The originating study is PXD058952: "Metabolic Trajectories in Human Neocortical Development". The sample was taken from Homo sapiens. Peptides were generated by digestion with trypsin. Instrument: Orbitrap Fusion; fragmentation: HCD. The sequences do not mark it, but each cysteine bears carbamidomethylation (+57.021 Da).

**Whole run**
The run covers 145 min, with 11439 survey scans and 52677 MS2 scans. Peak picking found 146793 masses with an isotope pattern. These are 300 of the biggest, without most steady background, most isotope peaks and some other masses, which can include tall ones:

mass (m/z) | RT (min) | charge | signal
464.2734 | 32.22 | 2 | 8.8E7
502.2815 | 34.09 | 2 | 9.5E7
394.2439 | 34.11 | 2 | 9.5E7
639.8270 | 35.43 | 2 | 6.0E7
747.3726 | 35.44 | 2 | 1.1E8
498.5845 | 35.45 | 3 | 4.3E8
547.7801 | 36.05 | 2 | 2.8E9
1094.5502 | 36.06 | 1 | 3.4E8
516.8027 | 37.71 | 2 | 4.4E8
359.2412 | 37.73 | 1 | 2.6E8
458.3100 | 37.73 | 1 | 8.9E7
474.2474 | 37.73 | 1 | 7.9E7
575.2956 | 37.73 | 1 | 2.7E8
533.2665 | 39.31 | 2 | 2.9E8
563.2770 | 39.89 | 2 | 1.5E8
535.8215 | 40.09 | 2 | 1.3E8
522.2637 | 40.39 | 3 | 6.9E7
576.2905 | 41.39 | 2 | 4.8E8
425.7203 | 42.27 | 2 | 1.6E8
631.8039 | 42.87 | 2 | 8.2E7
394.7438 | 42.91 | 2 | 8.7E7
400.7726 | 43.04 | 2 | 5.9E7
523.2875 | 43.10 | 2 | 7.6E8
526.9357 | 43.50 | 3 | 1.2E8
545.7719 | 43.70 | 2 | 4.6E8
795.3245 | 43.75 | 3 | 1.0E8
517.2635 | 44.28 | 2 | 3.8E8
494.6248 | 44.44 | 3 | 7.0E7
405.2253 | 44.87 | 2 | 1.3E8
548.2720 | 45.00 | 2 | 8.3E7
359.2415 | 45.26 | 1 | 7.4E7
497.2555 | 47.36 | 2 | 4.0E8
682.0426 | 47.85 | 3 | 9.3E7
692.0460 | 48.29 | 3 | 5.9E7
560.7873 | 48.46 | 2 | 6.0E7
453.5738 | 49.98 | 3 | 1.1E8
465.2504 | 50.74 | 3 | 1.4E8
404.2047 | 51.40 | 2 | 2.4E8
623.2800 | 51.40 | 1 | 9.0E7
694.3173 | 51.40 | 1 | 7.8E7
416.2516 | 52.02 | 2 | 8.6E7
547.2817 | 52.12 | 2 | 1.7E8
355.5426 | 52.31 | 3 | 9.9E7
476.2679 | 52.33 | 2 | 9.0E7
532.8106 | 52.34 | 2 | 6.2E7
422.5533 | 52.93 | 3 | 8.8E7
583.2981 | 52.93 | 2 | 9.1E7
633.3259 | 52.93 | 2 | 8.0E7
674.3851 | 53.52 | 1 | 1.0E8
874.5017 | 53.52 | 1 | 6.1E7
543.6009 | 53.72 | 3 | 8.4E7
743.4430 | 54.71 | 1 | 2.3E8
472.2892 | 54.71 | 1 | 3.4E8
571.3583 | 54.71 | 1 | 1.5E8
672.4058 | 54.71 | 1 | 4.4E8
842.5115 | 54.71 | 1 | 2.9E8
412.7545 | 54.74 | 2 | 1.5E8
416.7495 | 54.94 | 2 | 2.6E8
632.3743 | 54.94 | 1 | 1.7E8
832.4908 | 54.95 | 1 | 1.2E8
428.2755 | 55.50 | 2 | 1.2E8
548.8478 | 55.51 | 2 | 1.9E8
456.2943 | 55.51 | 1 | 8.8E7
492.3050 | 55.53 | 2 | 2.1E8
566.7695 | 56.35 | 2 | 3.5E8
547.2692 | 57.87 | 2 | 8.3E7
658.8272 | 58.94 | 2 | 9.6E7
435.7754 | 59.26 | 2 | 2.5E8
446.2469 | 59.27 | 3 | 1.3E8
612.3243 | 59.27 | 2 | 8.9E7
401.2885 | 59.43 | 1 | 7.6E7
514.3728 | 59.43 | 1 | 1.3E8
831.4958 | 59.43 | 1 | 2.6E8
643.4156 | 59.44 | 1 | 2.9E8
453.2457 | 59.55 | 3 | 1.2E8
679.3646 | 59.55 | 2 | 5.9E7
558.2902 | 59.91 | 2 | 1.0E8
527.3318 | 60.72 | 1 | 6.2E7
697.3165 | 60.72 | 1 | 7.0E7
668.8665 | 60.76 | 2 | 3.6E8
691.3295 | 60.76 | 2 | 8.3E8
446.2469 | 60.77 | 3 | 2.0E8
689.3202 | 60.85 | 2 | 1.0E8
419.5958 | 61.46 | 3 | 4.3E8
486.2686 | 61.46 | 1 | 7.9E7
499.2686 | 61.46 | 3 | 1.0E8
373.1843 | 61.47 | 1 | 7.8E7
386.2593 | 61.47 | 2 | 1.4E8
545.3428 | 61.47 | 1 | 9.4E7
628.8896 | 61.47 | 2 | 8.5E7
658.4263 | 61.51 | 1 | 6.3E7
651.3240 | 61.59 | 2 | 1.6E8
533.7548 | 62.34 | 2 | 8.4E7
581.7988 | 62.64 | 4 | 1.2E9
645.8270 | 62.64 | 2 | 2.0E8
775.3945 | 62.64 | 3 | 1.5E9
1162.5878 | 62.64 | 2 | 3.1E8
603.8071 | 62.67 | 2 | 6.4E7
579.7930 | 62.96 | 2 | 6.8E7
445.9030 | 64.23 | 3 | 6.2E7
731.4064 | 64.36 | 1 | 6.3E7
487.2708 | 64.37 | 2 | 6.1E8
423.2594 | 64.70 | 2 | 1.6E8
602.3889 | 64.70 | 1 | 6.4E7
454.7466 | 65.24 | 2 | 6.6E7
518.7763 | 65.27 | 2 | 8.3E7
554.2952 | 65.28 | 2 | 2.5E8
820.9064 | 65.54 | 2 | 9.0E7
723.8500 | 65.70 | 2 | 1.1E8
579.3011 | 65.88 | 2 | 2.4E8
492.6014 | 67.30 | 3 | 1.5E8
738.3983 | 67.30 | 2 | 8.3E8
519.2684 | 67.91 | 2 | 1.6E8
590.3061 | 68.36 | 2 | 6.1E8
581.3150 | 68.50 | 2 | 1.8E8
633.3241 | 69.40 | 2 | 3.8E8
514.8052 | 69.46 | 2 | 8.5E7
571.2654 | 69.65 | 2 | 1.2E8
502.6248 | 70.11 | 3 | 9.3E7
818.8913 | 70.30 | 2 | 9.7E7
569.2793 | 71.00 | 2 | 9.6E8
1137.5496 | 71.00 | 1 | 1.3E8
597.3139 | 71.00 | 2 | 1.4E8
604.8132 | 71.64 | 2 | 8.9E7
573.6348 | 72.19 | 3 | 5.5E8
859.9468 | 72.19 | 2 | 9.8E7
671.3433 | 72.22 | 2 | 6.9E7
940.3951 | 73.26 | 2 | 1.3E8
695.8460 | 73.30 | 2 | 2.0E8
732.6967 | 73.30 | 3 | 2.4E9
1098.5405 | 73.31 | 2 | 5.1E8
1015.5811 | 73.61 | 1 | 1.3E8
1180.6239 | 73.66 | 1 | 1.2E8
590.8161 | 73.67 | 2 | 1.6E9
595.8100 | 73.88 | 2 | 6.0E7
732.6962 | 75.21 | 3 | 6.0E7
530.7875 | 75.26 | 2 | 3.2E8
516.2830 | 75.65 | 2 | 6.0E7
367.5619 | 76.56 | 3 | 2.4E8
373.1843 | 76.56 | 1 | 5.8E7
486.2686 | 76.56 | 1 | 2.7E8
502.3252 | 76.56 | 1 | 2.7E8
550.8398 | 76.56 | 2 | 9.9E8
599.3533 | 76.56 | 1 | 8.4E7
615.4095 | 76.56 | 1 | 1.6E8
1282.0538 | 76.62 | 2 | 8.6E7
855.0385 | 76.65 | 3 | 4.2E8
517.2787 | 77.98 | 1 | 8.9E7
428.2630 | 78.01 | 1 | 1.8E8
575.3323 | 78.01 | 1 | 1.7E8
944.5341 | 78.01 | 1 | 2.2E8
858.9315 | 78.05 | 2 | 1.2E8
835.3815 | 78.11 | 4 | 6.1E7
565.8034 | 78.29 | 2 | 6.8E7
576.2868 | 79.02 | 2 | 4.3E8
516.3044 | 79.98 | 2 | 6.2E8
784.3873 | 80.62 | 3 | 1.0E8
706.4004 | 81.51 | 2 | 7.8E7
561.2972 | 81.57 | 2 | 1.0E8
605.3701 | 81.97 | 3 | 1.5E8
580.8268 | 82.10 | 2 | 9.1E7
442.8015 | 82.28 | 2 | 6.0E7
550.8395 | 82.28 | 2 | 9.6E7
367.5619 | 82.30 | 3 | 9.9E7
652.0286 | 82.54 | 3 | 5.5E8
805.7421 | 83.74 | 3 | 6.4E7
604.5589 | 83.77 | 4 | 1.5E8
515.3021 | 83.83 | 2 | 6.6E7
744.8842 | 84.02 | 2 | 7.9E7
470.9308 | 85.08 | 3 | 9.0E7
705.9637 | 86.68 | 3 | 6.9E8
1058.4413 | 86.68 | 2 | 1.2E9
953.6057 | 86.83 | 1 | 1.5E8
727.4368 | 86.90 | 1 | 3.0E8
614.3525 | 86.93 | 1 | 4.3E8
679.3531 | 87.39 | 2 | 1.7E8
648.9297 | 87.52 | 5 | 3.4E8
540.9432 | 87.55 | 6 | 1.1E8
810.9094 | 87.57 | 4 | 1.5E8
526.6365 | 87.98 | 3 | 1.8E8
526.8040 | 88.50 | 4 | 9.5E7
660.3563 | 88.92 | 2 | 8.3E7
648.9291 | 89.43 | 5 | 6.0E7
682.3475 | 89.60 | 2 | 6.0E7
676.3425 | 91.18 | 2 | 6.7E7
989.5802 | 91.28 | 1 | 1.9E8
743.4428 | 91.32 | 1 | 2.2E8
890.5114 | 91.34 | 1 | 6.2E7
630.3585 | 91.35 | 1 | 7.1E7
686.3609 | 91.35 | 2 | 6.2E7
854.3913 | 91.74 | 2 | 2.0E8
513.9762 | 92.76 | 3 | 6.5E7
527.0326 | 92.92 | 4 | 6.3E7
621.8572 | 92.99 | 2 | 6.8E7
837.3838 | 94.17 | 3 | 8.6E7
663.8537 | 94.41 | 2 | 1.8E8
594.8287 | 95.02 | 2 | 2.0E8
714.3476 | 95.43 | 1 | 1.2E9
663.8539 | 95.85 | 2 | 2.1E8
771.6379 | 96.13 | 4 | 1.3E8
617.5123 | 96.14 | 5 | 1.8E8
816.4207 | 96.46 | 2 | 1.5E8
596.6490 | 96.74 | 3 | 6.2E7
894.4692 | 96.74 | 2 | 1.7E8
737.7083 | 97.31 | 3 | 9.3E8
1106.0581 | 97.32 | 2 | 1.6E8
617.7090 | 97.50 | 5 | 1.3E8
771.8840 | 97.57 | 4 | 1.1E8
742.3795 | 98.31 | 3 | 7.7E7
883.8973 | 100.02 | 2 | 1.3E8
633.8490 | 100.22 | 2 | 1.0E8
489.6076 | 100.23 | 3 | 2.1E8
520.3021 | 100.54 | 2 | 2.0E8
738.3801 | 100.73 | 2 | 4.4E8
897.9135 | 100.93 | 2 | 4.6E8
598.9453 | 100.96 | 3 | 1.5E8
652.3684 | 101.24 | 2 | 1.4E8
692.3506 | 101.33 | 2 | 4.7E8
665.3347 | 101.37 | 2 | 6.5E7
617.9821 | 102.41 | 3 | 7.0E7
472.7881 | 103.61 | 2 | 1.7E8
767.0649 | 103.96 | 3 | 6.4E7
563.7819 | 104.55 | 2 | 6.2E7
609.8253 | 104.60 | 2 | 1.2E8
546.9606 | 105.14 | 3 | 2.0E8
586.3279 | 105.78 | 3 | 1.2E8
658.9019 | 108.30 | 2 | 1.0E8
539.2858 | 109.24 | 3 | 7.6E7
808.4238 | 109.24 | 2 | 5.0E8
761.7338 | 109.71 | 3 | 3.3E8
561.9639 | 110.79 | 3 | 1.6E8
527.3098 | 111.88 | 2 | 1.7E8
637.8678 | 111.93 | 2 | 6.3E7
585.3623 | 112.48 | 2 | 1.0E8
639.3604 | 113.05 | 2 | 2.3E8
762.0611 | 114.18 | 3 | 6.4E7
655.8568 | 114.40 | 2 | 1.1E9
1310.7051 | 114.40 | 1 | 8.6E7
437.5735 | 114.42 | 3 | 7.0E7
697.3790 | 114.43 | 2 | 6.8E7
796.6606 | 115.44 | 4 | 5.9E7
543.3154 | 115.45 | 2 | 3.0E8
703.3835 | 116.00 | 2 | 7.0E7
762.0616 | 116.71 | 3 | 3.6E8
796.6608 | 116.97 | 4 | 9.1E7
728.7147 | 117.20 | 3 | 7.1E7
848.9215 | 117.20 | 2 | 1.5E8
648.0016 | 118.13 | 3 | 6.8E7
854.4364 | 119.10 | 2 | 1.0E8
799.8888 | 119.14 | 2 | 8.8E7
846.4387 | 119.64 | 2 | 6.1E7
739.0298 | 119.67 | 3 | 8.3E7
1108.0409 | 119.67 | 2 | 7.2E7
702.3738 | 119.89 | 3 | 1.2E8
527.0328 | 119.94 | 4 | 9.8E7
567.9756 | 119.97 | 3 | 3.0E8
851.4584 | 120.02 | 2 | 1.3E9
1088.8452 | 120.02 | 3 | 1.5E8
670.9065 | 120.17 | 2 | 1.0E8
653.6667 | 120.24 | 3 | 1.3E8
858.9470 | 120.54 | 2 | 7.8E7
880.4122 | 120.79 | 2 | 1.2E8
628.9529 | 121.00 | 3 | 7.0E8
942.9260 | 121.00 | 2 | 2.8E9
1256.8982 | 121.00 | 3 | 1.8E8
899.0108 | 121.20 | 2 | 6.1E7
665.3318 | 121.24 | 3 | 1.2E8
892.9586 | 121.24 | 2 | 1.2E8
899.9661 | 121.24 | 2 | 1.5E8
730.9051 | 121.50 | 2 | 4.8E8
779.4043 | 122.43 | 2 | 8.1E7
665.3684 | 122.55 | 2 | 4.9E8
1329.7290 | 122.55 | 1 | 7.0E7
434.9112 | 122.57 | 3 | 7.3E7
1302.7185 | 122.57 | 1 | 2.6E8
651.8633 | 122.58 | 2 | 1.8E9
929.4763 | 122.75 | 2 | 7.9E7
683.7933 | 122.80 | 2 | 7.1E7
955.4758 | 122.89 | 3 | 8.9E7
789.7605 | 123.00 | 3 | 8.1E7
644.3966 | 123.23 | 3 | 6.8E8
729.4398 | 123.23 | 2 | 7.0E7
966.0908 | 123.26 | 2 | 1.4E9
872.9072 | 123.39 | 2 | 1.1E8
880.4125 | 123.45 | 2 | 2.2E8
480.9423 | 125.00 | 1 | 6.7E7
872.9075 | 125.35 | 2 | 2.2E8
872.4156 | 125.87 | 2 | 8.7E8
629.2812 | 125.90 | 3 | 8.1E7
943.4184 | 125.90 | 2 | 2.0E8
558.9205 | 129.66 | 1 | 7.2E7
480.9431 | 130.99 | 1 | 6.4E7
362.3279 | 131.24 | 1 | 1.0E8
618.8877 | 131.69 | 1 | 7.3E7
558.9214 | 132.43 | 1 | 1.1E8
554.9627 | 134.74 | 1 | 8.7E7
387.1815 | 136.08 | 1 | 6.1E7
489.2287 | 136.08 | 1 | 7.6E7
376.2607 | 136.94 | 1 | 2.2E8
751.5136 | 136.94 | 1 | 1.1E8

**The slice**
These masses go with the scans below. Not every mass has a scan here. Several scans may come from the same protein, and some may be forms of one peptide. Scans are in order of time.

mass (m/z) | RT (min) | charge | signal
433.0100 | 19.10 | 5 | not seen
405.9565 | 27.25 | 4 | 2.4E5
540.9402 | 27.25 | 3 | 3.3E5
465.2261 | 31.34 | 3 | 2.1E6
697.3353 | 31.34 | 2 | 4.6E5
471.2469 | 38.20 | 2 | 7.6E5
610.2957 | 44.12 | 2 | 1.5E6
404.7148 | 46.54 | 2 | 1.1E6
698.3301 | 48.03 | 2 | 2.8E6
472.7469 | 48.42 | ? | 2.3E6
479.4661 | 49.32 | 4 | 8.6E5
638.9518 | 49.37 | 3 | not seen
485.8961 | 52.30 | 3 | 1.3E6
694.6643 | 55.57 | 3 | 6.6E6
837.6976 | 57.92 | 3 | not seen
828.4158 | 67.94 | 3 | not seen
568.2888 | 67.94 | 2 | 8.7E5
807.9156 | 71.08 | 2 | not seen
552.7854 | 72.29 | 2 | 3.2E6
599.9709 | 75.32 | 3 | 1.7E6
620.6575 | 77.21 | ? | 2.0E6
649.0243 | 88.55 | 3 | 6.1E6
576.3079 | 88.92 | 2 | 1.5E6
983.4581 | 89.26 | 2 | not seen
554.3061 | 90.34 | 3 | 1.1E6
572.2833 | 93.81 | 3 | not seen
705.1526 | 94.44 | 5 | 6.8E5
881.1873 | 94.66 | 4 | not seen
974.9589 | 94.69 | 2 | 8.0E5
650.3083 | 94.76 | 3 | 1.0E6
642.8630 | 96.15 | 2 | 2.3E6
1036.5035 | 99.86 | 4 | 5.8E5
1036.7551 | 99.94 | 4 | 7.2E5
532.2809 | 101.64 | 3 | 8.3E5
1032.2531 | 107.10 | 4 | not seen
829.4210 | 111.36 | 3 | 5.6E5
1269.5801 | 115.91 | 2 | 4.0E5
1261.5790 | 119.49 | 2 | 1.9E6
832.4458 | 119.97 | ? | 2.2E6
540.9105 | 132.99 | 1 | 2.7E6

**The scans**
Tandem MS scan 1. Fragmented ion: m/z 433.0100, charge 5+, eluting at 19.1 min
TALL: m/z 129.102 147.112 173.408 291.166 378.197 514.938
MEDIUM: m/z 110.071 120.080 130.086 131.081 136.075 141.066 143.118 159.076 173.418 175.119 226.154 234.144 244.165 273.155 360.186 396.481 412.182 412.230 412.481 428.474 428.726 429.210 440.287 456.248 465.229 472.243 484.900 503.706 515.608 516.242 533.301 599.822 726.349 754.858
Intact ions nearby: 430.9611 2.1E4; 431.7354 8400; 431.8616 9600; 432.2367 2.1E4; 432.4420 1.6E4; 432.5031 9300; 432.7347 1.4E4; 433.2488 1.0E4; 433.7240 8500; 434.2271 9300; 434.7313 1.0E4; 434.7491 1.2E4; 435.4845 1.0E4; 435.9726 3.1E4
Candidate sequences: {"KPLTTSGFHHSEEGTSSSGSK": 0.90}
Protein: Centrosomal protein of 170 kDa (CEP170, Q5SW79)
Assigned peaks: 147.112 y1; 234.144 y2; 291.166 y3; 378.197 y4; 465.229 y5; 226.154 b2; 440.287 b4; 726.349 b13(2+); 754.858 b14(2+); 129.102 y1-H2O; 130.086 y1-NH3; 273.155 y3-H2O; 360.186 y4-H2O; 110.071 immonium H; 120.080 immonium F

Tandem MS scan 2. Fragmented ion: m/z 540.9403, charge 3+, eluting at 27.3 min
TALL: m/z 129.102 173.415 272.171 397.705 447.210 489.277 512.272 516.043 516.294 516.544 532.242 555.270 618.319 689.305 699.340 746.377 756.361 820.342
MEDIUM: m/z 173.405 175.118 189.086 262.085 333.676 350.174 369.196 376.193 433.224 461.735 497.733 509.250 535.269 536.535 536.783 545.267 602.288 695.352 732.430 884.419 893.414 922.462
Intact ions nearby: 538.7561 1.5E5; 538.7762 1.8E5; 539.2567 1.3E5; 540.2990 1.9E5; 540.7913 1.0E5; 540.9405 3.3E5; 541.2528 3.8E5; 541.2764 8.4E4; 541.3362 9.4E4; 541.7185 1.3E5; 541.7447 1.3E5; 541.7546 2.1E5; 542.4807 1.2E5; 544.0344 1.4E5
Candidate sequences: {"ARFHPGAGAGPGPGTDR": 0.99}
Protein: T-box brain protein 1 (TBR1, Q16650)
Assigned peaks: 175.118 y1; 545.267 y5; 602.288 y6; 699.340 y7; 350.174 y7(2+); 756.361 y8; 884.419 y10; 555.270 y13(2+); 512.272 b4; 333.676 b6(2+); 369.196 b7(2+); 397.705 b8(2+); 433.224 b9(2+); 922.462 b10; 461.735 b10(2+); 497.733 y12-H2O(2+)

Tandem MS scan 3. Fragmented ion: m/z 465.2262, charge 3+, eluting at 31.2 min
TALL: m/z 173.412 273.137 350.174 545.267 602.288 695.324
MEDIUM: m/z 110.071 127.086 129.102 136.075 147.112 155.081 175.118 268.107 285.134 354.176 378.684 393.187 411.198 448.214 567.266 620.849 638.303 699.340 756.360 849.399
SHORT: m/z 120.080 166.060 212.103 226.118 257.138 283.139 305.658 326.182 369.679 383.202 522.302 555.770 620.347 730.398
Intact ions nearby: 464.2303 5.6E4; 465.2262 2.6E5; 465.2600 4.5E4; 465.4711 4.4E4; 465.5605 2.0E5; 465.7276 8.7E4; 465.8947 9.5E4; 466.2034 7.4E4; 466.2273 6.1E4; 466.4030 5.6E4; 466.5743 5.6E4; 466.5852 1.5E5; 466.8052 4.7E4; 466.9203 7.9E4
Against scan 2, the neutral mass is about 227.14 Da lighter. Recurring here: scan 2's y1, y5, y6, y7, y7(2+) and y8. Shifted by that mass: scan 2's b4 to 285.134 (b2 here), b10 to 695.324 (b8 here).
Candidate sequences: {"FHPGAGAGPGPGTDR": 0.99}
Protein: T-box brain protein 1 (TBR1, Q16650)
Assigned peaks: 175.118 y1; 448.214 y4; 545.267 y5; 273.137 y5(2+); 602.288 y6; 699.340 y7; 350.174 y7(2+); 756.360 y8; 378.684 y8(2+); 285.134 b2; 567.266 b6; 638.303 b7; 695.324 b8; 849.399 b10; 369.679 y8-H2O(2+); 257.138 a2; 127.086 internal PG-CO; 155.081 internal PG; 212.103 internal GPG; 226.118 internal PGA; 283.139 internal PGAG; 354.176 internal PGAGA; 411.198 internal PGAGAG; 110.071 immonium H; 120.080 immonium F

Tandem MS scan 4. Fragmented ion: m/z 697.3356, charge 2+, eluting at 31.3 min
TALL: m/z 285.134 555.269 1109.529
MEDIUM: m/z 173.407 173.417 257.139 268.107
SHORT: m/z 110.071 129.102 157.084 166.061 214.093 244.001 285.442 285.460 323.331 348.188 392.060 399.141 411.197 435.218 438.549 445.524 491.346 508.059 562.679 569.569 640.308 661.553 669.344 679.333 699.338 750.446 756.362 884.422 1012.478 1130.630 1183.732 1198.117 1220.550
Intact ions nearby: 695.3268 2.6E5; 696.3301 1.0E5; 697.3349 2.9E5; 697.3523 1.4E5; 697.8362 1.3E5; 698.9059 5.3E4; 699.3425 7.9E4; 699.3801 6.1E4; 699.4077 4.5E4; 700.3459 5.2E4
Same neutral mass as scan 3, in a different charge state and at about the same time. The peaks in common include that scan's b2, y7 and y8.
Candidate sequences: {"FHPGAGAGPGPGTDR": 0.90}
Protein: T-box brain protein 1 (TBR1, Q16650)
Assigned peaks: 699.338 y7; 756.362 y8; 884.422 y10; 1012.478 y12; 1109.529 y13; 555.269 y13(2+); 285.134 b2; 257.139 a2; 411.197 internal PGAGAG; 110.071 immonium H

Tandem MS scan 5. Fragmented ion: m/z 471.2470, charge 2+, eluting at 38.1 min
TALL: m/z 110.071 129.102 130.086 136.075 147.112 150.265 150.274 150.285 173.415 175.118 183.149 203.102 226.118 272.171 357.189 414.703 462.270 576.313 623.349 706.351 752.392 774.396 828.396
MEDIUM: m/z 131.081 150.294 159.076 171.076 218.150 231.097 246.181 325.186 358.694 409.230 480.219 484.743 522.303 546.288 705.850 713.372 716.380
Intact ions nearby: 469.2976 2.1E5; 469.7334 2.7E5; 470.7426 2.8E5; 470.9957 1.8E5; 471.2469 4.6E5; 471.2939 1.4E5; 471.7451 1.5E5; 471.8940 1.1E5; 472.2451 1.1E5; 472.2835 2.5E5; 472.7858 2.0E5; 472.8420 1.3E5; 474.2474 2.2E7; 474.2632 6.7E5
Candidate sequences: {"IDHNPFAK": 0.99}
Protein: T-box brain protein 1 (TBR1, Q16650) (or a close relative)
Assigned peaks: 147.112 y1; 218.150 y2; 462.270 y4; 576.313 y5; 713.372 y6; 357.189 y6(2+); 828.396 y7; 414.703 y7(2+); 480.219 b4; 129.102 y1-H2O; 130.086 y1-NH3; 110.071 immonium H

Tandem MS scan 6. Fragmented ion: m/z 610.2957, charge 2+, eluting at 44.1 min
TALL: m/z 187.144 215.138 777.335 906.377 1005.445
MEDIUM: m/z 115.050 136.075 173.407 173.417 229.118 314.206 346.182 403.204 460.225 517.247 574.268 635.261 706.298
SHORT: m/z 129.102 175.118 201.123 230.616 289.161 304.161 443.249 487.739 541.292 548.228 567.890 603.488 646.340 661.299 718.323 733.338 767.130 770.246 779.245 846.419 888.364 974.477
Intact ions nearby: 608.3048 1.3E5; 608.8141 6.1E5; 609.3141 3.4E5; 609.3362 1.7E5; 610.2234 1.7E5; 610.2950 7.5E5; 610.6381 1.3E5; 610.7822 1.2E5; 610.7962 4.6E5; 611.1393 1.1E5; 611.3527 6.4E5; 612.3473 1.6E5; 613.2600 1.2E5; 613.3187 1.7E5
Candidate sequences: {"TIVEAASDEER": 0.99}
Protein: Histone PARylation factor 1 (HPF1, Q9NWY4)
Assigned peaks: 175.118 y1; 304.161 y2; 548.228 y4; 635.261 y5; 706.298 y6; 777.335 y7; 906.377 y8; 1005.445 y9; 215.138 b2; 314.206 b3; 443.249 b4; 888.364 y8-H2O; 187.144 a2; 201.123 internal VE-CO; 229.118 internal VE

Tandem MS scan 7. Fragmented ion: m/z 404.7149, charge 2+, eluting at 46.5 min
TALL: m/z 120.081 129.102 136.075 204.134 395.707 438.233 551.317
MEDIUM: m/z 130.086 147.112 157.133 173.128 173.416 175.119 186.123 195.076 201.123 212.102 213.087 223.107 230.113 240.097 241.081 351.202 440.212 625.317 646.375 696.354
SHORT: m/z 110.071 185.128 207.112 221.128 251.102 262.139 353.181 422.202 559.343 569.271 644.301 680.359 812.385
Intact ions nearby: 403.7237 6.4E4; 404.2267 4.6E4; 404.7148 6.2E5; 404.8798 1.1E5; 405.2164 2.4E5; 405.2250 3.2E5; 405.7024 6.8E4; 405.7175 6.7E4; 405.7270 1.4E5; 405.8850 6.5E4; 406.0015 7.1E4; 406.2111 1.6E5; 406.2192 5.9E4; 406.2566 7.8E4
Candidate sequences: {"QEISFGK": 0.99}
Protein: T-box brain protein 1 (TBR1, Q16650) (or a close relative)
Assigned peaks: 147.112 y1; 204.134 y2; 351.202 y3; 438.233 y4; 551.317 y5; 680.359 y6; 129.102 y1-H2O; 130.086 y1-NH3; 186.123 y2-H2O; 240.097 b2-H2O; 241.081 b2-NH3; 353.181 b3-H2O; 440.212 b4-H2O; 644.301 b6-H2O; 230.113 a2; 395.707 parent-H2O(2+); 173.128 internal IS-CO; 201.123 internal IS; 120.081 immonium F

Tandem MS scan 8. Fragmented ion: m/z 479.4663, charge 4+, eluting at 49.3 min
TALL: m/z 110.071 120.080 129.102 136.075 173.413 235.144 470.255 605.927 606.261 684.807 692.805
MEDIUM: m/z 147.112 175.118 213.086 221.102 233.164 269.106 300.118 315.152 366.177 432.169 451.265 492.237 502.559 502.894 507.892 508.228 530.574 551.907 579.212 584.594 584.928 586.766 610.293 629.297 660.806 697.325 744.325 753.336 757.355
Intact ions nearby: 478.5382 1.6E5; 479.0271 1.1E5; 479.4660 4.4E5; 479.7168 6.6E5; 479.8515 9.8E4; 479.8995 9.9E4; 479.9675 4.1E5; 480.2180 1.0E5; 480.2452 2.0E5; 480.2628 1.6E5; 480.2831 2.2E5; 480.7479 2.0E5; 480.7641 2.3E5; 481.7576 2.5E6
Candidate sequences: {"VYM[Oxidation]HPDSPNTGAHWMR": 0.90}
Protein: T-box brain protein 1 (TBR1, Q16650)
Assigned peaks: 175.118 y1; 492.237 y3; 629.297 y4; 315.152 y4(2+); 757.355 y6; 684.807 y12(2+); 753.336 y13(2+); 502.559 y13(3+); 605.927 y15(3+); 744.325 y13-H2O(2+); 235.144 a2; 300.118 internal PDS; 110.071 immonium H; 136.075 immonium Y; 502.894 y13(3+) iso1; 606.261 y15(3+) iso1

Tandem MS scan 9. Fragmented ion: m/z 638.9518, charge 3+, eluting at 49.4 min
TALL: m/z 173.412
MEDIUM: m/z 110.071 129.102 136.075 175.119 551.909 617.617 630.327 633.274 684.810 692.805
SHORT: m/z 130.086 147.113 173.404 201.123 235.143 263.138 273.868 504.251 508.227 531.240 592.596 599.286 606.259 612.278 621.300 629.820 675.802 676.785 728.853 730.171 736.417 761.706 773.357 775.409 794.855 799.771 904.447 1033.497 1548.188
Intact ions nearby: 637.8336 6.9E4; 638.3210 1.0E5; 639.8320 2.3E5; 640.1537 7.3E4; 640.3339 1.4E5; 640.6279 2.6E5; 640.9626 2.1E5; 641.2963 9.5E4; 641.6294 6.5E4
Candidate sequences: {"VYMHPDSPNTGAHWM[Oxidation]R": 0.90}
Protein: T-box brain protein 1 (TBR1, Q16650)
Assigned peaks: 175.119 y1; 508.227 y3; 773.357 y6; 692.805 y12(2+); 263.138 b2; 531.240 b4; 235.143 a2; 617.617 parent-CH4SO(3+); 633.274 parent-NH3(3+); 110.071 immonium H; 136.075 immonium Y

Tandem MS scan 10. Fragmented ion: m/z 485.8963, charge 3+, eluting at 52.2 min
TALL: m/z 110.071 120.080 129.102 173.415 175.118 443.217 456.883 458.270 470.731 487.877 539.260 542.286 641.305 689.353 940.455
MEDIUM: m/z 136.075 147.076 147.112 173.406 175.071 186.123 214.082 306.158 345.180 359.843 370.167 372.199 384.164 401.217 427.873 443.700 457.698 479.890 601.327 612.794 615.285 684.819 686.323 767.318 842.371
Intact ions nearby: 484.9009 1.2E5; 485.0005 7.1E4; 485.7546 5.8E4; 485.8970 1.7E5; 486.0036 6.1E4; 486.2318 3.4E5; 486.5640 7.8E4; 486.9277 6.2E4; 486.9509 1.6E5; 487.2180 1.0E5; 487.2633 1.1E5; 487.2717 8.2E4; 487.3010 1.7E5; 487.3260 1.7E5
Candidate sequences: {"SSGFHGGHFVHMR": 0.99}
Protein: Heterogeneous nuclear ribonucleoprotein H3 (HNRNPH3, P31942)
Assigned peaks: 175.118 y1; 306.158 y2; 443.217 y3; 542.286 y4; 689.353 y5; 345.180 y5(2+); 940.455 y8; 470.731 y8(2+); 539.260 y9(2+); 612.794 y10(2+); 641.305 y11(2+); 427.873 y11(3+); 684.819 y12(2+); 456.883 y12(3+); 175.071 b2; 767.318 b8; 384.164 b8(2+); 457.698 b9(2+); 214.082 b3-H2O; 147.076 a2; 479.890 parent-H2O(3+); 110.071 immonium H; 120.080 immonium F

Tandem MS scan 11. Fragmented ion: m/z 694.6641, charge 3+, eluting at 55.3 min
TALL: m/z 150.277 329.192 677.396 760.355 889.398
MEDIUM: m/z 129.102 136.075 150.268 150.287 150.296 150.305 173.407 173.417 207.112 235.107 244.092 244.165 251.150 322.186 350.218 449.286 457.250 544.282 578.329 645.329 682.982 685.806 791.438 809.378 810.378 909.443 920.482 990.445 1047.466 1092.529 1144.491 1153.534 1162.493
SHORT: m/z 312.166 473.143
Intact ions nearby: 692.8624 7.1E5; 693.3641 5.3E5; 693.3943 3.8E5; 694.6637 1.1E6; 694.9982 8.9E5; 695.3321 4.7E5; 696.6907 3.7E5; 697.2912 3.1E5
Candidate sequences: {"LHVVEVNEDGTEDTSQPGR": 0.99}
Protein: T-box brain protein 1 (TBR1, Q16650)
Assigned peaks: 329.192 y3; 457.250 y4; 544.282 y5; 645.329 y6; 760.355 y7; 889.398 y8; 990.445 y9; 1047.466 y10; 1162.493 y11; 251.150 b2; 350.218 b3; 449.286 b4; 578.329 b5; 677.396 b6; 791.438 b7; 920.482 b8; 1092.529 b10; 312.166 y3-NH3; 1144.491 y11-H2O; 244.092 internal NE

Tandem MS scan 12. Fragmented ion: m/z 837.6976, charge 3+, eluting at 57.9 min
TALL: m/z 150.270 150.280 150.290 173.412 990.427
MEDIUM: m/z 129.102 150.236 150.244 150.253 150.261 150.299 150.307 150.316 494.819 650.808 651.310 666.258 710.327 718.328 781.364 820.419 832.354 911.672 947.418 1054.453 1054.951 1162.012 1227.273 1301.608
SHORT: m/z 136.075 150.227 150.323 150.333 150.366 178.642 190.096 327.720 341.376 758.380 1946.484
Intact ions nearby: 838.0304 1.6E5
Candidate sequences: {"GMTNQSDTDNFPDSKDSPGDVQR": 0.90}
Protein: T-box brain protein 1 (TBR1, Q16650)
Assigned peaks: 758.380 y7; 650.808 y12(2+); 781.364 y14(2+); 990.427 y18(2+); 1054.453 y19(2+); 1162.012 y21(2+); 1054.951 y19(2+) iso1

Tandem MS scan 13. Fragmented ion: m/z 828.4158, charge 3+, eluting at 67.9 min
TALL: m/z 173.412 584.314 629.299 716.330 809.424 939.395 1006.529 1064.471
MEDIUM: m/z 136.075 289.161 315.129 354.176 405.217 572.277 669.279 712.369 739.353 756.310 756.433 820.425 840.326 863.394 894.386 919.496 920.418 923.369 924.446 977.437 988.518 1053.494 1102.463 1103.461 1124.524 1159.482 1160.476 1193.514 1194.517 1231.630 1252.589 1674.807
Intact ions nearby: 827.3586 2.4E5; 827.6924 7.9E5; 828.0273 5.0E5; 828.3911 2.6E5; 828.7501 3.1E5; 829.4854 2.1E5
Candidate sequences: {"SVPHTNGLLSPQQAEDPGAPSPQR": 0.90}
Protein: T-box brain protein 1 (TBR1, Q16650)
Assigned peaks: 584.314 y5; 712.369 y7; 809.424 y8; 405.217 y8(2+); 924.446 y9; 1053.494 y10; 1124.524 y11; 1252.589 y12; 739.353 y14(2+); 919.496 b9; 1006.529 b10; 1231.630 b12; 1674.807 b16; 988.518 b10-H2O; 354.176 internal PQQ; 669.279 internal PQQAED
Probable co-eluting peptide: QDHPSSMGVYGQESGGFSGPGENR/3 at m/z 827.36, with 289.161 y2; 572.277 y5; 629.299 y6; 716.330 y7; 840.326 b8; 863.394 y8; 920.418 y9; 939.395 b9; 977.437 y10; 1064.471 y11; 1102.463 b10; 1159.482 b11; 1193.514 y12

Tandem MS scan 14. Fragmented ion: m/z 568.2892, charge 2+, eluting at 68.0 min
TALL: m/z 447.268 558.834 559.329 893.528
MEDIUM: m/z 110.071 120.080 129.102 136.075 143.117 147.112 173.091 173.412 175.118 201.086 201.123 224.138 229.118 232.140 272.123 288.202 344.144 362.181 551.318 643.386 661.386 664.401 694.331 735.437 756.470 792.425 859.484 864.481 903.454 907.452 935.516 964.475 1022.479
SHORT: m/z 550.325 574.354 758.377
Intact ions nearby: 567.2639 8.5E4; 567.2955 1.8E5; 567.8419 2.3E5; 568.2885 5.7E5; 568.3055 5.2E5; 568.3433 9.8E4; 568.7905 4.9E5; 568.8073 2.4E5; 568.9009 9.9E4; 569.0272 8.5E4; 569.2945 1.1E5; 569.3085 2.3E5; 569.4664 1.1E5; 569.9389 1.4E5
Candidate sequences: {"LDDMSSIVQK": 0.99}
Protein: Nuclear RNA export factor 1 (NXF1, Q9UBU9)
Assigned peaks: 147.112 y1; 574.354 y5; 661.386 y6; 792.425 y7; 907.452 y8; 1022.479 y9; 229.118 b2; 344.144 b3; 129.102 y1-H2O; 201.123 a2

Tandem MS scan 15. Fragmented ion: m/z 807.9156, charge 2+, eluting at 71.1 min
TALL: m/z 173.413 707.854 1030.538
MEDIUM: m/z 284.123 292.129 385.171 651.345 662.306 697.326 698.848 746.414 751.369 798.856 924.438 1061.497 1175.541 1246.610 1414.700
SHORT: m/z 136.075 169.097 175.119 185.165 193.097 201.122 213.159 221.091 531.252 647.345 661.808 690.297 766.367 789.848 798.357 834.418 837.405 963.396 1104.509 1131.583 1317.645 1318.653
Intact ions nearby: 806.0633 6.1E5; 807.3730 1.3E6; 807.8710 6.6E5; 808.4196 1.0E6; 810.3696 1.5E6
Candidate sequences: {"ISPADTPVSESSSPLK": 0.90}
Protein: T-box brain protein 1 (TBR1, Q16650)
Assigned peaks: 834.418 y8; 1030.538 y10; 1131.583 y11; 1246.610 y12; 1317.645 y13; 1414.700 y14; 707.854 y14(2+); 751.369 y15(2+); 201.122 b2; 698.848 y14-H2O(2+); 169.097 internal PA; 284.123 internal PAD; 385.171 internal PADT; 1318.653 y13 iso1
Probable co-eluting peptide: GYAFNHSADFETVR/2 at m/z 807.37, with 175.119 y1; 221.091 b2; 292.129 b3; 651.345 y5; 690.297 b6; 766.367 y6; 837.405 y7; 924.438 y8; 963.396 b9; 1061.497 y9; 1175.541 y10

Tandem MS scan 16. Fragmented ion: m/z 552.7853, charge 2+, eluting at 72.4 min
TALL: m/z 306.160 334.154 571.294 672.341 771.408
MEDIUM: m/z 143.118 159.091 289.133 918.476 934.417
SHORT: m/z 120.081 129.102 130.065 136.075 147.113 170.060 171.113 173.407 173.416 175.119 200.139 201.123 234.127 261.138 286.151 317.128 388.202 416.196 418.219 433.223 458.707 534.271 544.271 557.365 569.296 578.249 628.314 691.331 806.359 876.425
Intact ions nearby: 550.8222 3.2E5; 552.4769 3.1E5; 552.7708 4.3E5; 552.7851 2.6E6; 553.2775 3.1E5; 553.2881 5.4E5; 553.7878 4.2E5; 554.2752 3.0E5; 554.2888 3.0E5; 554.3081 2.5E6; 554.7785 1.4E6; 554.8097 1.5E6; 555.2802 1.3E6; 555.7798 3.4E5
Candidate sequences: {"WFVTPANNR": 0.99}
Protein: T-box brain protein 1 (TBR1, Q16650)
Assigned peaks: 175.119 y1; 571.294 y5; 286.151 y5(2+); 672.341 y6; 771.408 y7; 918.476 y8; 334.154 b2; 433.223 b3; 534.271 b4; 306.160 a2; 544.271 parent-NH3(2+); 201.123 internal VT; 120.081 immonium F; 159.091 immonium W

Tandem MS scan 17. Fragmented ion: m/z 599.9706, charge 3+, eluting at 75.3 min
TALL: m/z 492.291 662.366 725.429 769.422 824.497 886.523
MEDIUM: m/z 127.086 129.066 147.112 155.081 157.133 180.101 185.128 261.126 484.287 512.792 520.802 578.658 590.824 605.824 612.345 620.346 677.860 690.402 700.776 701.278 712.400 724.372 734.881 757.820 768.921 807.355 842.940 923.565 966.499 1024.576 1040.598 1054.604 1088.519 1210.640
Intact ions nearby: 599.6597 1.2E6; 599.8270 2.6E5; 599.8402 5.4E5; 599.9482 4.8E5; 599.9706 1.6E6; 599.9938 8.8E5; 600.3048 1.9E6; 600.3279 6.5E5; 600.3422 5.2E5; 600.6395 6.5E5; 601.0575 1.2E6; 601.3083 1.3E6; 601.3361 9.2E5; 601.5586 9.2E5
Candidate sequences: {"GASNNN[Deamidated]GQMVVLQSLHK": 0.98}
Protein: T-box brain protein 1 (TBR1, Q16650)
Assigned peaks: 147.112 y1; 484.287 y4; 612.345 y5; 725.429 y6; 824.497 y7; 923.565 y8; 1054.604 y9; 620.346 y11(2+); 677.860 y12(2+); 734.881 y13(2+); 129.066 b2

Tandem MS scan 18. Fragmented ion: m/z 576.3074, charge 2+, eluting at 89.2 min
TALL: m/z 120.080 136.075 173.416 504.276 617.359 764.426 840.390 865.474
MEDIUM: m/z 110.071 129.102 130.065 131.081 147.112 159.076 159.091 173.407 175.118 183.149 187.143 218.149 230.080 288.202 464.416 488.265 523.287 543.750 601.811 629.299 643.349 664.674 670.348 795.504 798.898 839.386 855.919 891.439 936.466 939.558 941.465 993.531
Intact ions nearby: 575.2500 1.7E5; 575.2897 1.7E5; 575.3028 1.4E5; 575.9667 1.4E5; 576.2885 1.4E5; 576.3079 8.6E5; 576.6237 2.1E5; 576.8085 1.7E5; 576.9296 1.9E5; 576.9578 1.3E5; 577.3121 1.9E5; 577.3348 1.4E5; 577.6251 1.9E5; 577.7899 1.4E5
Candidate sequences: {"SAQTFLSEIR": 0.99}
Protein: Single-stranded DNA-binding protein 2 (SSBP2, P81877) (or a close relative)
Assigned peaks: 175.118 y1; 288.202 y2; 504.276 y4; 617.359 y5; 764.426 y6; 865.474 y7; 993.531 y8; 159.076 b2; 488.265 y8-H2O(2+); 131.081 a2; 120.080 immonium F

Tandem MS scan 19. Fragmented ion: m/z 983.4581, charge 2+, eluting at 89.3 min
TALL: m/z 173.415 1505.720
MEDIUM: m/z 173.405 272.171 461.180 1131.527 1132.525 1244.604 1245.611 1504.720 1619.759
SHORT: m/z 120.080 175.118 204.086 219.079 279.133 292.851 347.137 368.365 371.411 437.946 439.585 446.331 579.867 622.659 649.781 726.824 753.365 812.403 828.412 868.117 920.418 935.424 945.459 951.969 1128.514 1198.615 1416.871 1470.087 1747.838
Candidate sequences: {"M[Oxidation]AGANPYLGEEAEGLAAER via the M+1 peak": 0.90}
Protein: T-box brain protein 1 (TBR1, Q16650)
Assigned peaks: 175.118 y1; 945.459 y9; 1131.527 y11; 1244.604 y12; 1504.720 y14; 219.079 b2; 347.137 b4; 461.180 b5; 1132.525 y11 iso1; 1245.611 y12 iso1; 1505.720 y14 iso1

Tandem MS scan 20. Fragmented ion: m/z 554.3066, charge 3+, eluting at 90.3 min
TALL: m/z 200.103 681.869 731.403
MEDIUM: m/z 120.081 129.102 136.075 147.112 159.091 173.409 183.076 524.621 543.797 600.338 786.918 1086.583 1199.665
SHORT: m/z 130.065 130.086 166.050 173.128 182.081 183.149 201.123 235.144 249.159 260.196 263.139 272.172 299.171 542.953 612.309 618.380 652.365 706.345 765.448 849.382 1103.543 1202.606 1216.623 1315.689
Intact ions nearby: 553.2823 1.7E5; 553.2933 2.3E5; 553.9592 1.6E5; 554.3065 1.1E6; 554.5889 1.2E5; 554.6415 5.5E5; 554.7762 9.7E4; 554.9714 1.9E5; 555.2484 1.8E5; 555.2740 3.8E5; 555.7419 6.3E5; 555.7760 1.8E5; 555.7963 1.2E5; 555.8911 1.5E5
Candidate sequences: {"AQVYLCNRPLWLK": 0.99}
Protein: T-box brain protein 1 (TBR1, Q16650)
Assigned peaks: 147.112 y1; 260.196 y2; 1086.583 y8; 543.797 y8(2+); 1199.665 y9; 600.338 y9(2+); 681.869 y10(2+); 731.403 y11(2+); 200.103 b2; 299.171 b3; 129.102 y1-H2O; 130.086 y1-NH3; 786.918 y12-NH3(2+); 183.076 b2-NH3; 235.144 internal VY-CO; 263.139 internal VY; 136.075 immonium Y; 159.091 immonium W

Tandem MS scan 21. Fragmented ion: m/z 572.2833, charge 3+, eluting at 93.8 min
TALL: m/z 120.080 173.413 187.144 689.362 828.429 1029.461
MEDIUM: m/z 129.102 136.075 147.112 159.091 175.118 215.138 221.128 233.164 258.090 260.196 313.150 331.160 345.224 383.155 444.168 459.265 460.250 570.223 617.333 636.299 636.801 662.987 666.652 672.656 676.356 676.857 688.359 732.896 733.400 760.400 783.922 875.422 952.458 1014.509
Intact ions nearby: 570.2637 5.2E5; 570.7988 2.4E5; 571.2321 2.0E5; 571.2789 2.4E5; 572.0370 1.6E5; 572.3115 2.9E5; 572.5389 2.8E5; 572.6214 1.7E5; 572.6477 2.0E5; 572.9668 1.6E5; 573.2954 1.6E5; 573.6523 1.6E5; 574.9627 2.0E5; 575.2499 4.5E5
Candidate sequences: {"SGSVLPCWPNSAAAAAR": 0.90}
Protein: T-box brain protein 1 (TBR1, Q16650)
Assigned peaks: 175.118 y1; 459.265 y5; 617.333 y7; 828.429 y9; 1014.509 y10; 636.299 y12(2+); 331.160 b4; 313.150 b4-H2O; 159.091 immonium W; 636.801 y12(2+) iso1

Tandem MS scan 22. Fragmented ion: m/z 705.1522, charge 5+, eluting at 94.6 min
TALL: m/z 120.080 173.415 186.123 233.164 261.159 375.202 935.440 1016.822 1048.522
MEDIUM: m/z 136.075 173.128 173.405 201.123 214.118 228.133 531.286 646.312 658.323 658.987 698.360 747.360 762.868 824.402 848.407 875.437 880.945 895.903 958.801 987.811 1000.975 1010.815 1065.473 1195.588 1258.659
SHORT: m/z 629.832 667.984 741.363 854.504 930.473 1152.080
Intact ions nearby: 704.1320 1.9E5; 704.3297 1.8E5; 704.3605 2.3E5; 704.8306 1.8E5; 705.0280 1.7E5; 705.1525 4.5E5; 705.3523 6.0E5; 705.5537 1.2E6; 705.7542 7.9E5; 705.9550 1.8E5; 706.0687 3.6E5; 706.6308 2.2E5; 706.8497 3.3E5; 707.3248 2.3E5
Candidate sequences: {"FLNVSSSYPHSGGSELVLHDHPIISTTDNLER": 0.99}
Protein: T-box brain protein 1 (TBR1, Q16650)
Assigned peaks: 531.286 y4; 646.312 y5; 747.360 y6; 848.407 y7; 935.440 y8; 1048.522 y9; 1258.659 y11; 629.832 y11(2+); 698.360 y12(2+); 824.402 y14(2+); 880.945 y15(2+); 930.473 y16(2+); 1152.080 y21(2+); 1195.588 y22(2+); 875.437 y24(3+); 958.801 y26(3+); 987.811 y27(3+); 1016.822 y28(3+); 261.159 b2; 375.202 b3; 233.164 a2; 173.128 internal IS-CO; 186.123 internal NV-CO; 201.123 internal IS; 214.118 internal NV; 228.133 internal LN; 120.080 immonium F; 136.075 immonium Y

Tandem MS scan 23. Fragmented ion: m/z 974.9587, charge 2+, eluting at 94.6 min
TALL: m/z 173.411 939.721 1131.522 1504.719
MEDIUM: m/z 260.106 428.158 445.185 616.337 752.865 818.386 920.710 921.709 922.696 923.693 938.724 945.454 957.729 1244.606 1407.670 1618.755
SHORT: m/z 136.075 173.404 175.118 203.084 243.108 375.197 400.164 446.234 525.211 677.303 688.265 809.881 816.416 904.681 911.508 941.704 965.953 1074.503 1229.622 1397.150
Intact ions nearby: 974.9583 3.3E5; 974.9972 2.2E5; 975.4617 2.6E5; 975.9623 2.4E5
Candidate sequences: {"MAGANPYLGEEAEGLAAER": 0.99}
Protein: T-box brain protein 1 (TBR1, Q16650)
Assigned peaks: 175.118 y1; 375.197 y3; 446.234 y4; 616.337 y6; 816.416 y8; 945.454 y9; 1074.503 y10; 1131.522 y11; 1244.606 y12; 1407.670 y13; 1504.719 y14; 752.865 y14(2+); 1618.755 y15; 809.881 y15(2+); 203.084 b2; 260.106 b3; 445.185 b5; 818.386 b8; 428.158 b5-NH3; 525.211 b6-NH3; 965.953 parent-H2O(2+); 243.108 internal GAN; 136.075 immonium Y

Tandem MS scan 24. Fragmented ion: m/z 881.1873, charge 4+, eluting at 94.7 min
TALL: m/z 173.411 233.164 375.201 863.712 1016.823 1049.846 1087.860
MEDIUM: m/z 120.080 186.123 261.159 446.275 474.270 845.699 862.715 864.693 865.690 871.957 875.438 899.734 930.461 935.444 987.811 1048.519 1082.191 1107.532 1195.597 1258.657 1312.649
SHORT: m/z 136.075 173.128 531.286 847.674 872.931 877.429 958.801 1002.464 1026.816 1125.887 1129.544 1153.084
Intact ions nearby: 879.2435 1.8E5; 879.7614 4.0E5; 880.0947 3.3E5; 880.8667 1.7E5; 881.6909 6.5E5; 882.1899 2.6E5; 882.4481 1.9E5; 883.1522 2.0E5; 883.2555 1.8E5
The same neutral mass as scan 22, at another charge and at about the same time. The peaks in common include that scan's y8, y9, y11, y22(2+), y24(3+), y26(3+), y27(3+) and y28(3+).
Candidate sequences: {"FLNVSSSYPHSGGSELVLHDHPIISTTDNLER": 0.90}
Protein: T-box brain protein 1 (TBR1, Q16650)
Assigned peaks: 531.286 y4; 935.444 y8; 1048.519 y9; 1258.657 y11; 1195.597 y22(2+); 1312.649 y24(2+); 875.438 y24(3+); 958.801 y26(3+); 987.811 y27(3+); 1016.823 y28(3+); 1049.846 y29(3+); 1087.860 y30(3+); 261.159 b2; 375.201 b3; 474.270 b4; 233.164 a2; 446.275 a4; 120.080 immonium F; 136.075 immonium Y

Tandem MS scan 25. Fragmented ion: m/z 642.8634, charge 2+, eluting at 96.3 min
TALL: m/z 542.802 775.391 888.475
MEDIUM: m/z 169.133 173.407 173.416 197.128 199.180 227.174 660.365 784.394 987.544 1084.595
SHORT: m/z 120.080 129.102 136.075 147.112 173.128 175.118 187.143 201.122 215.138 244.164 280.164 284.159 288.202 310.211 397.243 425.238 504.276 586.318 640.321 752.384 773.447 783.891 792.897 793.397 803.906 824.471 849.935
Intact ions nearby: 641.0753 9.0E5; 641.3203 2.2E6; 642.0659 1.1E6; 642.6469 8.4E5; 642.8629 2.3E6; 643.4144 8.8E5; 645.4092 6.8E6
Candidate sequences: {"LSPVLDGVSELR": 0.99}
Protein: T-box brain protein 1 (TBR1, Q16650)
Assigned peaks: 175.118 y1; 288.202 y2; 504.276 y4; 660.365 y6; 775.391 y7; 888.475 y8; 987.544 y9; 1084.595 y10; 542.802 y10(2+); 586.318 y11(2+); 201.122 b2; 397.243 b4; 280.164 b3-H2O; 173.128 a2; 169.133 internal PV-CO; 197.128 internal PV; 284.159 internal SPV; 310.211 internal PVL; 425.238 internal PVLD

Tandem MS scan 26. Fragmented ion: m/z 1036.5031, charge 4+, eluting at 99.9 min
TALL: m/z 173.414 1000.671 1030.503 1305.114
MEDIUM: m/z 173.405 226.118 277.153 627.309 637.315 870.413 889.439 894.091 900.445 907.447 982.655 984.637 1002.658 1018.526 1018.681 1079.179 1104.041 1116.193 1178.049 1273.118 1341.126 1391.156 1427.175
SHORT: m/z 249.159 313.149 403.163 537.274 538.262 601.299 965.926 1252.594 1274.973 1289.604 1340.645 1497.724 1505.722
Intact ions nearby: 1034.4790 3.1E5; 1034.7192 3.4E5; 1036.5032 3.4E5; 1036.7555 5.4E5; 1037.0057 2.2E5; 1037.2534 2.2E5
Candidate sequences: {"YLLSQSSQPQSAATAPSAM[Oxidation]FPYPGQHGPAHPAFSIGSPSR via the M+1 peak": 0.90}
Protein: T-box brain protein 1 (TBR1, Q16650)
Assigned peaks: 1018.526 y10; 900.445 y18(2+); 1030.503 y20(2+); 1104.041 y21(2+); 1305.114 y25(2+); 870.413 y25(3+); 894.091 y26(3+); 1391.156 y27(2+); 1079.179 y32(3+); 277.153 b2; 907.447 b8; 1273.118 y25-CH4SO(2+); 889.439 b8-H2O; 249.159 a2; 226.118 internal QP; 313.149 internal SQP; 403.163 internal PSAM[Oxidation]

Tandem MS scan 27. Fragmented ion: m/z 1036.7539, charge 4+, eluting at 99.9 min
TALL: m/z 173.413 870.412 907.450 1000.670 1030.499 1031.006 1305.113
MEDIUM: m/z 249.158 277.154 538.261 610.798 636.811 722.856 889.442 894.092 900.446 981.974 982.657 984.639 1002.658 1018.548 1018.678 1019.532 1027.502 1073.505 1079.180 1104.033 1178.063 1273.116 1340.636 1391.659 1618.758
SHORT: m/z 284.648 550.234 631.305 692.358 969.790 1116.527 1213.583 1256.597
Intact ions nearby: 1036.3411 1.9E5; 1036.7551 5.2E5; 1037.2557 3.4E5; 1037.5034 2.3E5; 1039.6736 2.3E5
Candidate sequences: {"YLLSQSSQPQSAATAPSAM[Oxidation]FPYPGQHGPAHPAFSIGSPSR via the M+2 peak": 0.85, "YLLSQSSQPQ[Deamidated]SAATAPSAM[Oxidation]FPYPGQHGPAHPAFSIGSPSR via the M+1 peak": 0.05}
Either deamidation, or the instrument picked a heavier isotope.
Protein: T-box brain protein 1 (TBR1, Q16650)
Assigned peaks, assuming the first: 900.446 y18(2+); 981.974 y19(2+); 1030.499 y20(2+); 1104.033 y21(2+); 1256.597 y24(2+); 1305.113 y25(2+); 870.412 y25(3+); 1340.636 y26(2+); 894.092 y26(3+); 1079.180 y32(3+); 277.154 b2; 692.358 b6; 907.450 b8; 1273.116 y25-CH4SO(2+); 889.442 b8-H2O; 249.158 a2; 550.234 internal PSAM[Oxidation]F; 1031.006 y20(2+) iso1

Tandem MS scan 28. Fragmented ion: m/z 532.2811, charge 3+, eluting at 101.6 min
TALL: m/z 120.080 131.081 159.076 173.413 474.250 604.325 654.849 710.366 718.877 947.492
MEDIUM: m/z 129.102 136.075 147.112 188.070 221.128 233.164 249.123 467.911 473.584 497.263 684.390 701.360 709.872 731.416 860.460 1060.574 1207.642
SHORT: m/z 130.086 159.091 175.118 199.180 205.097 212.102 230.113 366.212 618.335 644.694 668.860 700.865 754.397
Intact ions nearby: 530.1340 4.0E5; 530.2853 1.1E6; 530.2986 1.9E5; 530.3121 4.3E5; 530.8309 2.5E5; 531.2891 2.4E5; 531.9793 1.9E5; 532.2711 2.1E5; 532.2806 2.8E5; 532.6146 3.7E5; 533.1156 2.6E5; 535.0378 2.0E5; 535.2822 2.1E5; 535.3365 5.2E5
Compared with scan 18, the neutral mass is about 443.22 Da heavier. Shared peaks include that scan's b2. Shifted by that mass: that scan's y1 to 618.335 (y4 here), y2 to 731.416 (y5 here), y4 to 947.492 (y7 here), y5 to 1060.574 (y8 here), y6 to 1207.642 (y9 here).
Candidate sequences: {"SAQTFLSEIRWEK": 0.99}
Protein: Single-stranded DNA-binding protein 2 (SSBP2, P81877) (or a close relative)
Assigned peaks: 147.112 y1; 618.335 y4; 731.416 y5; 366.212 y5(2+); 860.460 y6; 947.492 y7; 474.250 y7(2+); 1060.574 y8; 1207.642 y9; 604.325 y9(2+); 654.849 y10(2+); 718.877 y11(2+); 754.397 y12(2+); 159.076 b2; 129.102 y1-H2O; 130.086 y1-NH3; 709.872 y11-H2O(2+); 710.366 y11-NH3(2+); 131.081 a2; 212.102 internal QT-H2O; 221.128 internal TF-CO; 230.113 internal QT; 249.123 internal TF; 120.080 immonium F; 159.091 immonium W

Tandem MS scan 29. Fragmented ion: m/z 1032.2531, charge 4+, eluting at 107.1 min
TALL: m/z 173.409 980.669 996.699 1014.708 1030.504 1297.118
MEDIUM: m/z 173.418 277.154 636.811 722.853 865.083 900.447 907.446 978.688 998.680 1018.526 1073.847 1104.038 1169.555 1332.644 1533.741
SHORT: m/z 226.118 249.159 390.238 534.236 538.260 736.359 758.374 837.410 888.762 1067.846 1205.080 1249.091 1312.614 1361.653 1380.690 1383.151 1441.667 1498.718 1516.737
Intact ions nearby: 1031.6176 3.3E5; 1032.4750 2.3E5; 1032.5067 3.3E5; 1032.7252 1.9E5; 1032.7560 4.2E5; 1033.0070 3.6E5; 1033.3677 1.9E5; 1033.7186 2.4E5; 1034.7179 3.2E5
Candidate sequences: {"YLLSQSSQPQSAATAPSAMFPYPGQHGPAHPAFSIGSPSR": 0.90}
Protein: T-box brain protein 1 (TBR1, Q16650)
Assigned peaks: 1018.526 y10; 1380.690 y14; 900.447 y18(2+); 1030.504 y20(2+); 1104.038 y21(2+); 736.359 y21(3+); 1169.555 y22(2+); 1205.080 y23(2+); 1297.118 y25(2+); 865.083 y25(3+); 1332.644 y26(2+); 888.762 y26(3+); 1383.151 y27(2+); 1073.847 y32(3+); 277.154 b2; 390.238 b3; 907.446 b8; 1361.653 b13; 1533.741 b15; 1516.737 b15-NH3; 1441.667 b28-H2O(2+); 249.159 a2; 226.118 internal QP; 534.236 internal PSAMF

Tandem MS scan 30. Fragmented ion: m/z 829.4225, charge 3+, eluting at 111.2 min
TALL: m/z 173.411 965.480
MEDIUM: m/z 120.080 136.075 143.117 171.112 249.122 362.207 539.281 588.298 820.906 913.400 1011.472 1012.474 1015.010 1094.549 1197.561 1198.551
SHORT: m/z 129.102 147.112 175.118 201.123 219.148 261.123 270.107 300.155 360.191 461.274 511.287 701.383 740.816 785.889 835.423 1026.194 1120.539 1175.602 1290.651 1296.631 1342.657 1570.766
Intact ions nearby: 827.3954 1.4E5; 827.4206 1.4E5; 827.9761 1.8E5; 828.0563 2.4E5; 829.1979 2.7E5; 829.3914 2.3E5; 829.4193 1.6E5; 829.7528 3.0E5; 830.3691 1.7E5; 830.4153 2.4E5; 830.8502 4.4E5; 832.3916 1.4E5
Candidate sequences: {"GIEGTVPYVTTDYNFKLPGASEK": 0.90}
Protein: Polynucleotide 5'-hydroxyl-kinase NOL9 (NOL9, Q5SY16)
Assigned peaks: 147.112 y1; 588.298 y6; 701.383 y7; 1570.766 y14; 785.889 y14(2+); 835.423 y15(2+); 965.480 y17(2+); 1015.010 y18(2+); 171.112 b2; 300.155 b3; 129.102 y1-H2O; 539.281 b6-H2O; 143.117 a2; 201.123 internal TV; 261.123 internal PY; 360.191 internal VPY; 120.080 immonium F; 136.075 immonium Y

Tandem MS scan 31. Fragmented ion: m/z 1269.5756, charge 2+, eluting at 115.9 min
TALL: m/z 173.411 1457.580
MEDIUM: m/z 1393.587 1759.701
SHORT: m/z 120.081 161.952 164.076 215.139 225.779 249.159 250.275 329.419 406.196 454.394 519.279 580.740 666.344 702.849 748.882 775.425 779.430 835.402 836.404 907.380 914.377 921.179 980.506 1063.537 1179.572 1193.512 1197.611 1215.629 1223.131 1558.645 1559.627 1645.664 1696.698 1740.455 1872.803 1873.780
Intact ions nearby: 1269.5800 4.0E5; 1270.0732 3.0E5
Candidate sequences: {"YIELFLNSTPGGGSGMGGSGM[Oxidation]GGYGR": 0.85, "another sequence or form": 0.15}
Protein: Heterogeneous nuclear ribonucleoprotein H3 (HNRNPH3, P31942)
Assigned peaks: 914.377 y10; 1457.580 y17; 1558.645 y18; 1645.664 y19; 1759.701 y20; 1872.803 y21; 406.196 b3; 519.279 b4; 666.344 b5; 779.430 b6; 980.506 b8; 1393.587 y17-CH4SO; 1063.537 b9-H2O; 249.159 a2; 120.081 immonium F

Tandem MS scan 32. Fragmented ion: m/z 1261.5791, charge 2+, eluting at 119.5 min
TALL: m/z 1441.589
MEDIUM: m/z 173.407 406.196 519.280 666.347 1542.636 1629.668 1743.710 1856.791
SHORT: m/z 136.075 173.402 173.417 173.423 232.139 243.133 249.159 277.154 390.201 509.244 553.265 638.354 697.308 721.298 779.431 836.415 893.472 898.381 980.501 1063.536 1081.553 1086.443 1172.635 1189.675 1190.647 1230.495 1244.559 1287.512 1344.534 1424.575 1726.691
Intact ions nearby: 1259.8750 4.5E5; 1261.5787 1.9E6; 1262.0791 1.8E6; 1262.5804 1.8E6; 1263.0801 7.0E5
Relative to scan 31, this peptide measures about 15.99 Da lighter. The peaks in common include scan 31's b3, b4, b5, b6 and b8. Shifted by that mass: that scan's y10 to 898.381, y17 to 1441.589, y18 to 1542.636, y19 to 1629.668, y20 to 1743.710.
Candidate sequences: {"YIELFLNSTPGGGSGMGGSGMGGYGR": 0.99}
Protein: Heterogeneous nuclear ribonucleoprotein H3 (HNRNPH3, P31942)
Assigned peaks: 232.139 y2; 509.244 y5; 697.308 y7; 898.381 y10; 1086.443 y12; 1230.495 y14; 1287.512 y15; 1344.534 y16; 1441.589 y17; 721.298 y17(2+); 1542.636 y18; 1629.668 y19; 1743.710 y20; 1856.791 y21; 277.154 b2; 406.196 b3; 519.280 b4; 666.347 b5; 779.431 b6; 893.472 b7; 980.501 b8; 1081.553 b9; 1424.575 y17-NH3; 1726.691 y20-NH3; 1063.536 b9-H2O; 249.159 a2; 638.354 a5; 243.133 internal IE; 390.201 internal ELF; 136.075 immonium Y

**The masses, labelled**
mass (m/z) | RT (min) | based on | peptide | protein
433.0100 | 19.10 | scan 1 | KPLTTSGFHHSEEGTSSSGSK | CEP170
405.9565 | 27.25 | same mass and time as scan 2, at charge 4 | ARFHPGAGAGPGPGTDR | TBR1
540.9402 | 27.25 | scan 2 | ARFHPGAGAGPGPGTDR | TBR1
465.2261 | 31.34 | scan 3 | FHPGAGAGPGPGTDR | TBR1
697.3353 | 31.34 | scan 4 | FHPGAGAGPGPGTDR | TBR1
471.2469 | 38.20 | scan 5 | IDHNPFAK | TBR1 (or a close relative)
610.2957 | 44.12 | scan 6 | TIVEAASDEER | HPF1
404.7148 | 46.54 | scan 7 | QEISFGK | TBR1 (or a close relative)
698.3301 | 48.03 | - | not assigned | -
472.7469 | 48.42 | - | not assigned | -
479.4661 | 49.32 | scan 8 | VYM[Oxidation]HPDSPNTGAHWMR | TBR1
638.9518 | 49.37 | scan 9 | VYMHPDSPNTGAHWM[Oxidation]R | TBR1
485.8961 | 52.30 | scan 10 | SSGFHGGHFVHMR | HNRNPH3
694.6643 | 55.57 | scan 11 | LHVVEVNEDGTEDTSQPGR | TBR1
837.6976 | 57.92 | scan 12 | GMTNQSDTDNFPDSKDSPGDVQR | TBR1
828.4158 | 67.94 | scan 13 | SVPHTNGLLSPQQAEDPGAPSPQR | TBR1
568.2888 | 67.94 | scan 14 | LDDMSSIVQK | NXF1
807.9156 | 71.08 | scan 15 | ISPADTPVSESSSPLK | TBR1
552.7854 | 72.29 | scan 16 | WFVTPANNR | TBR1
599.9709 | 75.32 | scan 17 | GASNNN[Deamidated]GQMVVLQSLHK | TBR1
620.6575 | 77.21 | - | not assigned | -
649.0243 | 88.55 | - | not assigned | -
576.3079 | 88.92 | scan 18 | SAQTFLSEIR | SSBP2 (or a close relative)
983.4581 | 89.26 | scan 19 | M[Oxidation]AGANPYLGEEAEGLAAER via the M+1 peak | TBR1
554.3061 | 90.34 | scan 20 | AQVYLCNRPLWLK | TBR1
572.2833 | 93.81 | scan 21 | SGSVLPCWPNSAAAAAR | TBR1
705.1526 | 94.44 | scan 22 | FLNVSSSYPHSGGSELVLHDHPIISTTDNLER | TBR1
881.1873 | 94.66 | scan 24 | FLNVSSSYPHSGGSELVLHDHPIISTTDNLER | TBR1
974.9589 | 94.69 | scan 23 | MAGANPYLGEEAEGLAAER | TBR1
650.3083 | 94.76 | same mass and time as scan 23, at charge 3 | MAGANPYLGEEAEGLAAER | TBR1
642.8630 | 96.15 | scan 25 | LSPVLDGVSELR | TBR1
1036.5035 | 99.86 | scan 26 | YLLSQSSQPQSAATAPSAM[Oxidation]FPYPGQHGPAHPAFSIGSPSR via the M+1 peak | TBR1
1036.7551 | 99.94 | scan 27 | YLLSQSSQPQSAATAPSAM[Oxidation]FPYPGQHGPAHPAFSIGSPSR via the M+2 peak | TBR1
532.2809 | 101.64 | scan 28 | SAQTFLSEIRWEK | SSBP2 (or a close relative)
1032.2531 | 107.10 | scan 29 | YLLSQSSQPQSAATAPSAMFPYPGQHGPAHPAFSIGSPSR | TBR1
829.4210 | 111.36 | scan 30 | GIEGTVPYVTTDYNFKLPGASEK | NOL9
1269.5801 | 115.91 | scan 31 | YIELFLNSTPGGGSGMGGSGM[Oxidation]GGYGR | HNRNPH3
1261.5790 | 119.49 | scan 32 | YIELFLNSTPGGGSGMGGSGMGGYGR | HNRNPH3
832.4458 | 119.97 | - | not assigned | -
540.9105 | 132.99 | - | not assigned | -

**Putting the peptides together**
- Scans 2, 3, 4, 5, 7, 8, 9, 11, 12, 13, 15, 16, 17, 19, 20, 21, 22, 23, 24, 25, 26, 27 and 29: 17 peptides of T-box brain protein 1 (TBR1, Q16650). These scans cover residues 17-48, 58-80, 83-94, 105-144, 204-216, 286-308, 316-332, 337-355, 382-389, 443-492, 558-593 and 640-655 of its 682 residues. 2 of the peptides could also come from a close relative.
- Scans 10, 31 and 32: 2 peptides of Heterogeneous nuclear ribonucleoprotein H3 (HNRNPH3, P31942). These scans cover residues 188-200 and 262-287 of its 346 residues.
- Scans 18 and 28: 2 peptides of Single-stranded DNA-binding protein 2 (SSBP2, P81877). These scans cover residues 38-50 of its 361 residues. Each could also come from a close relative.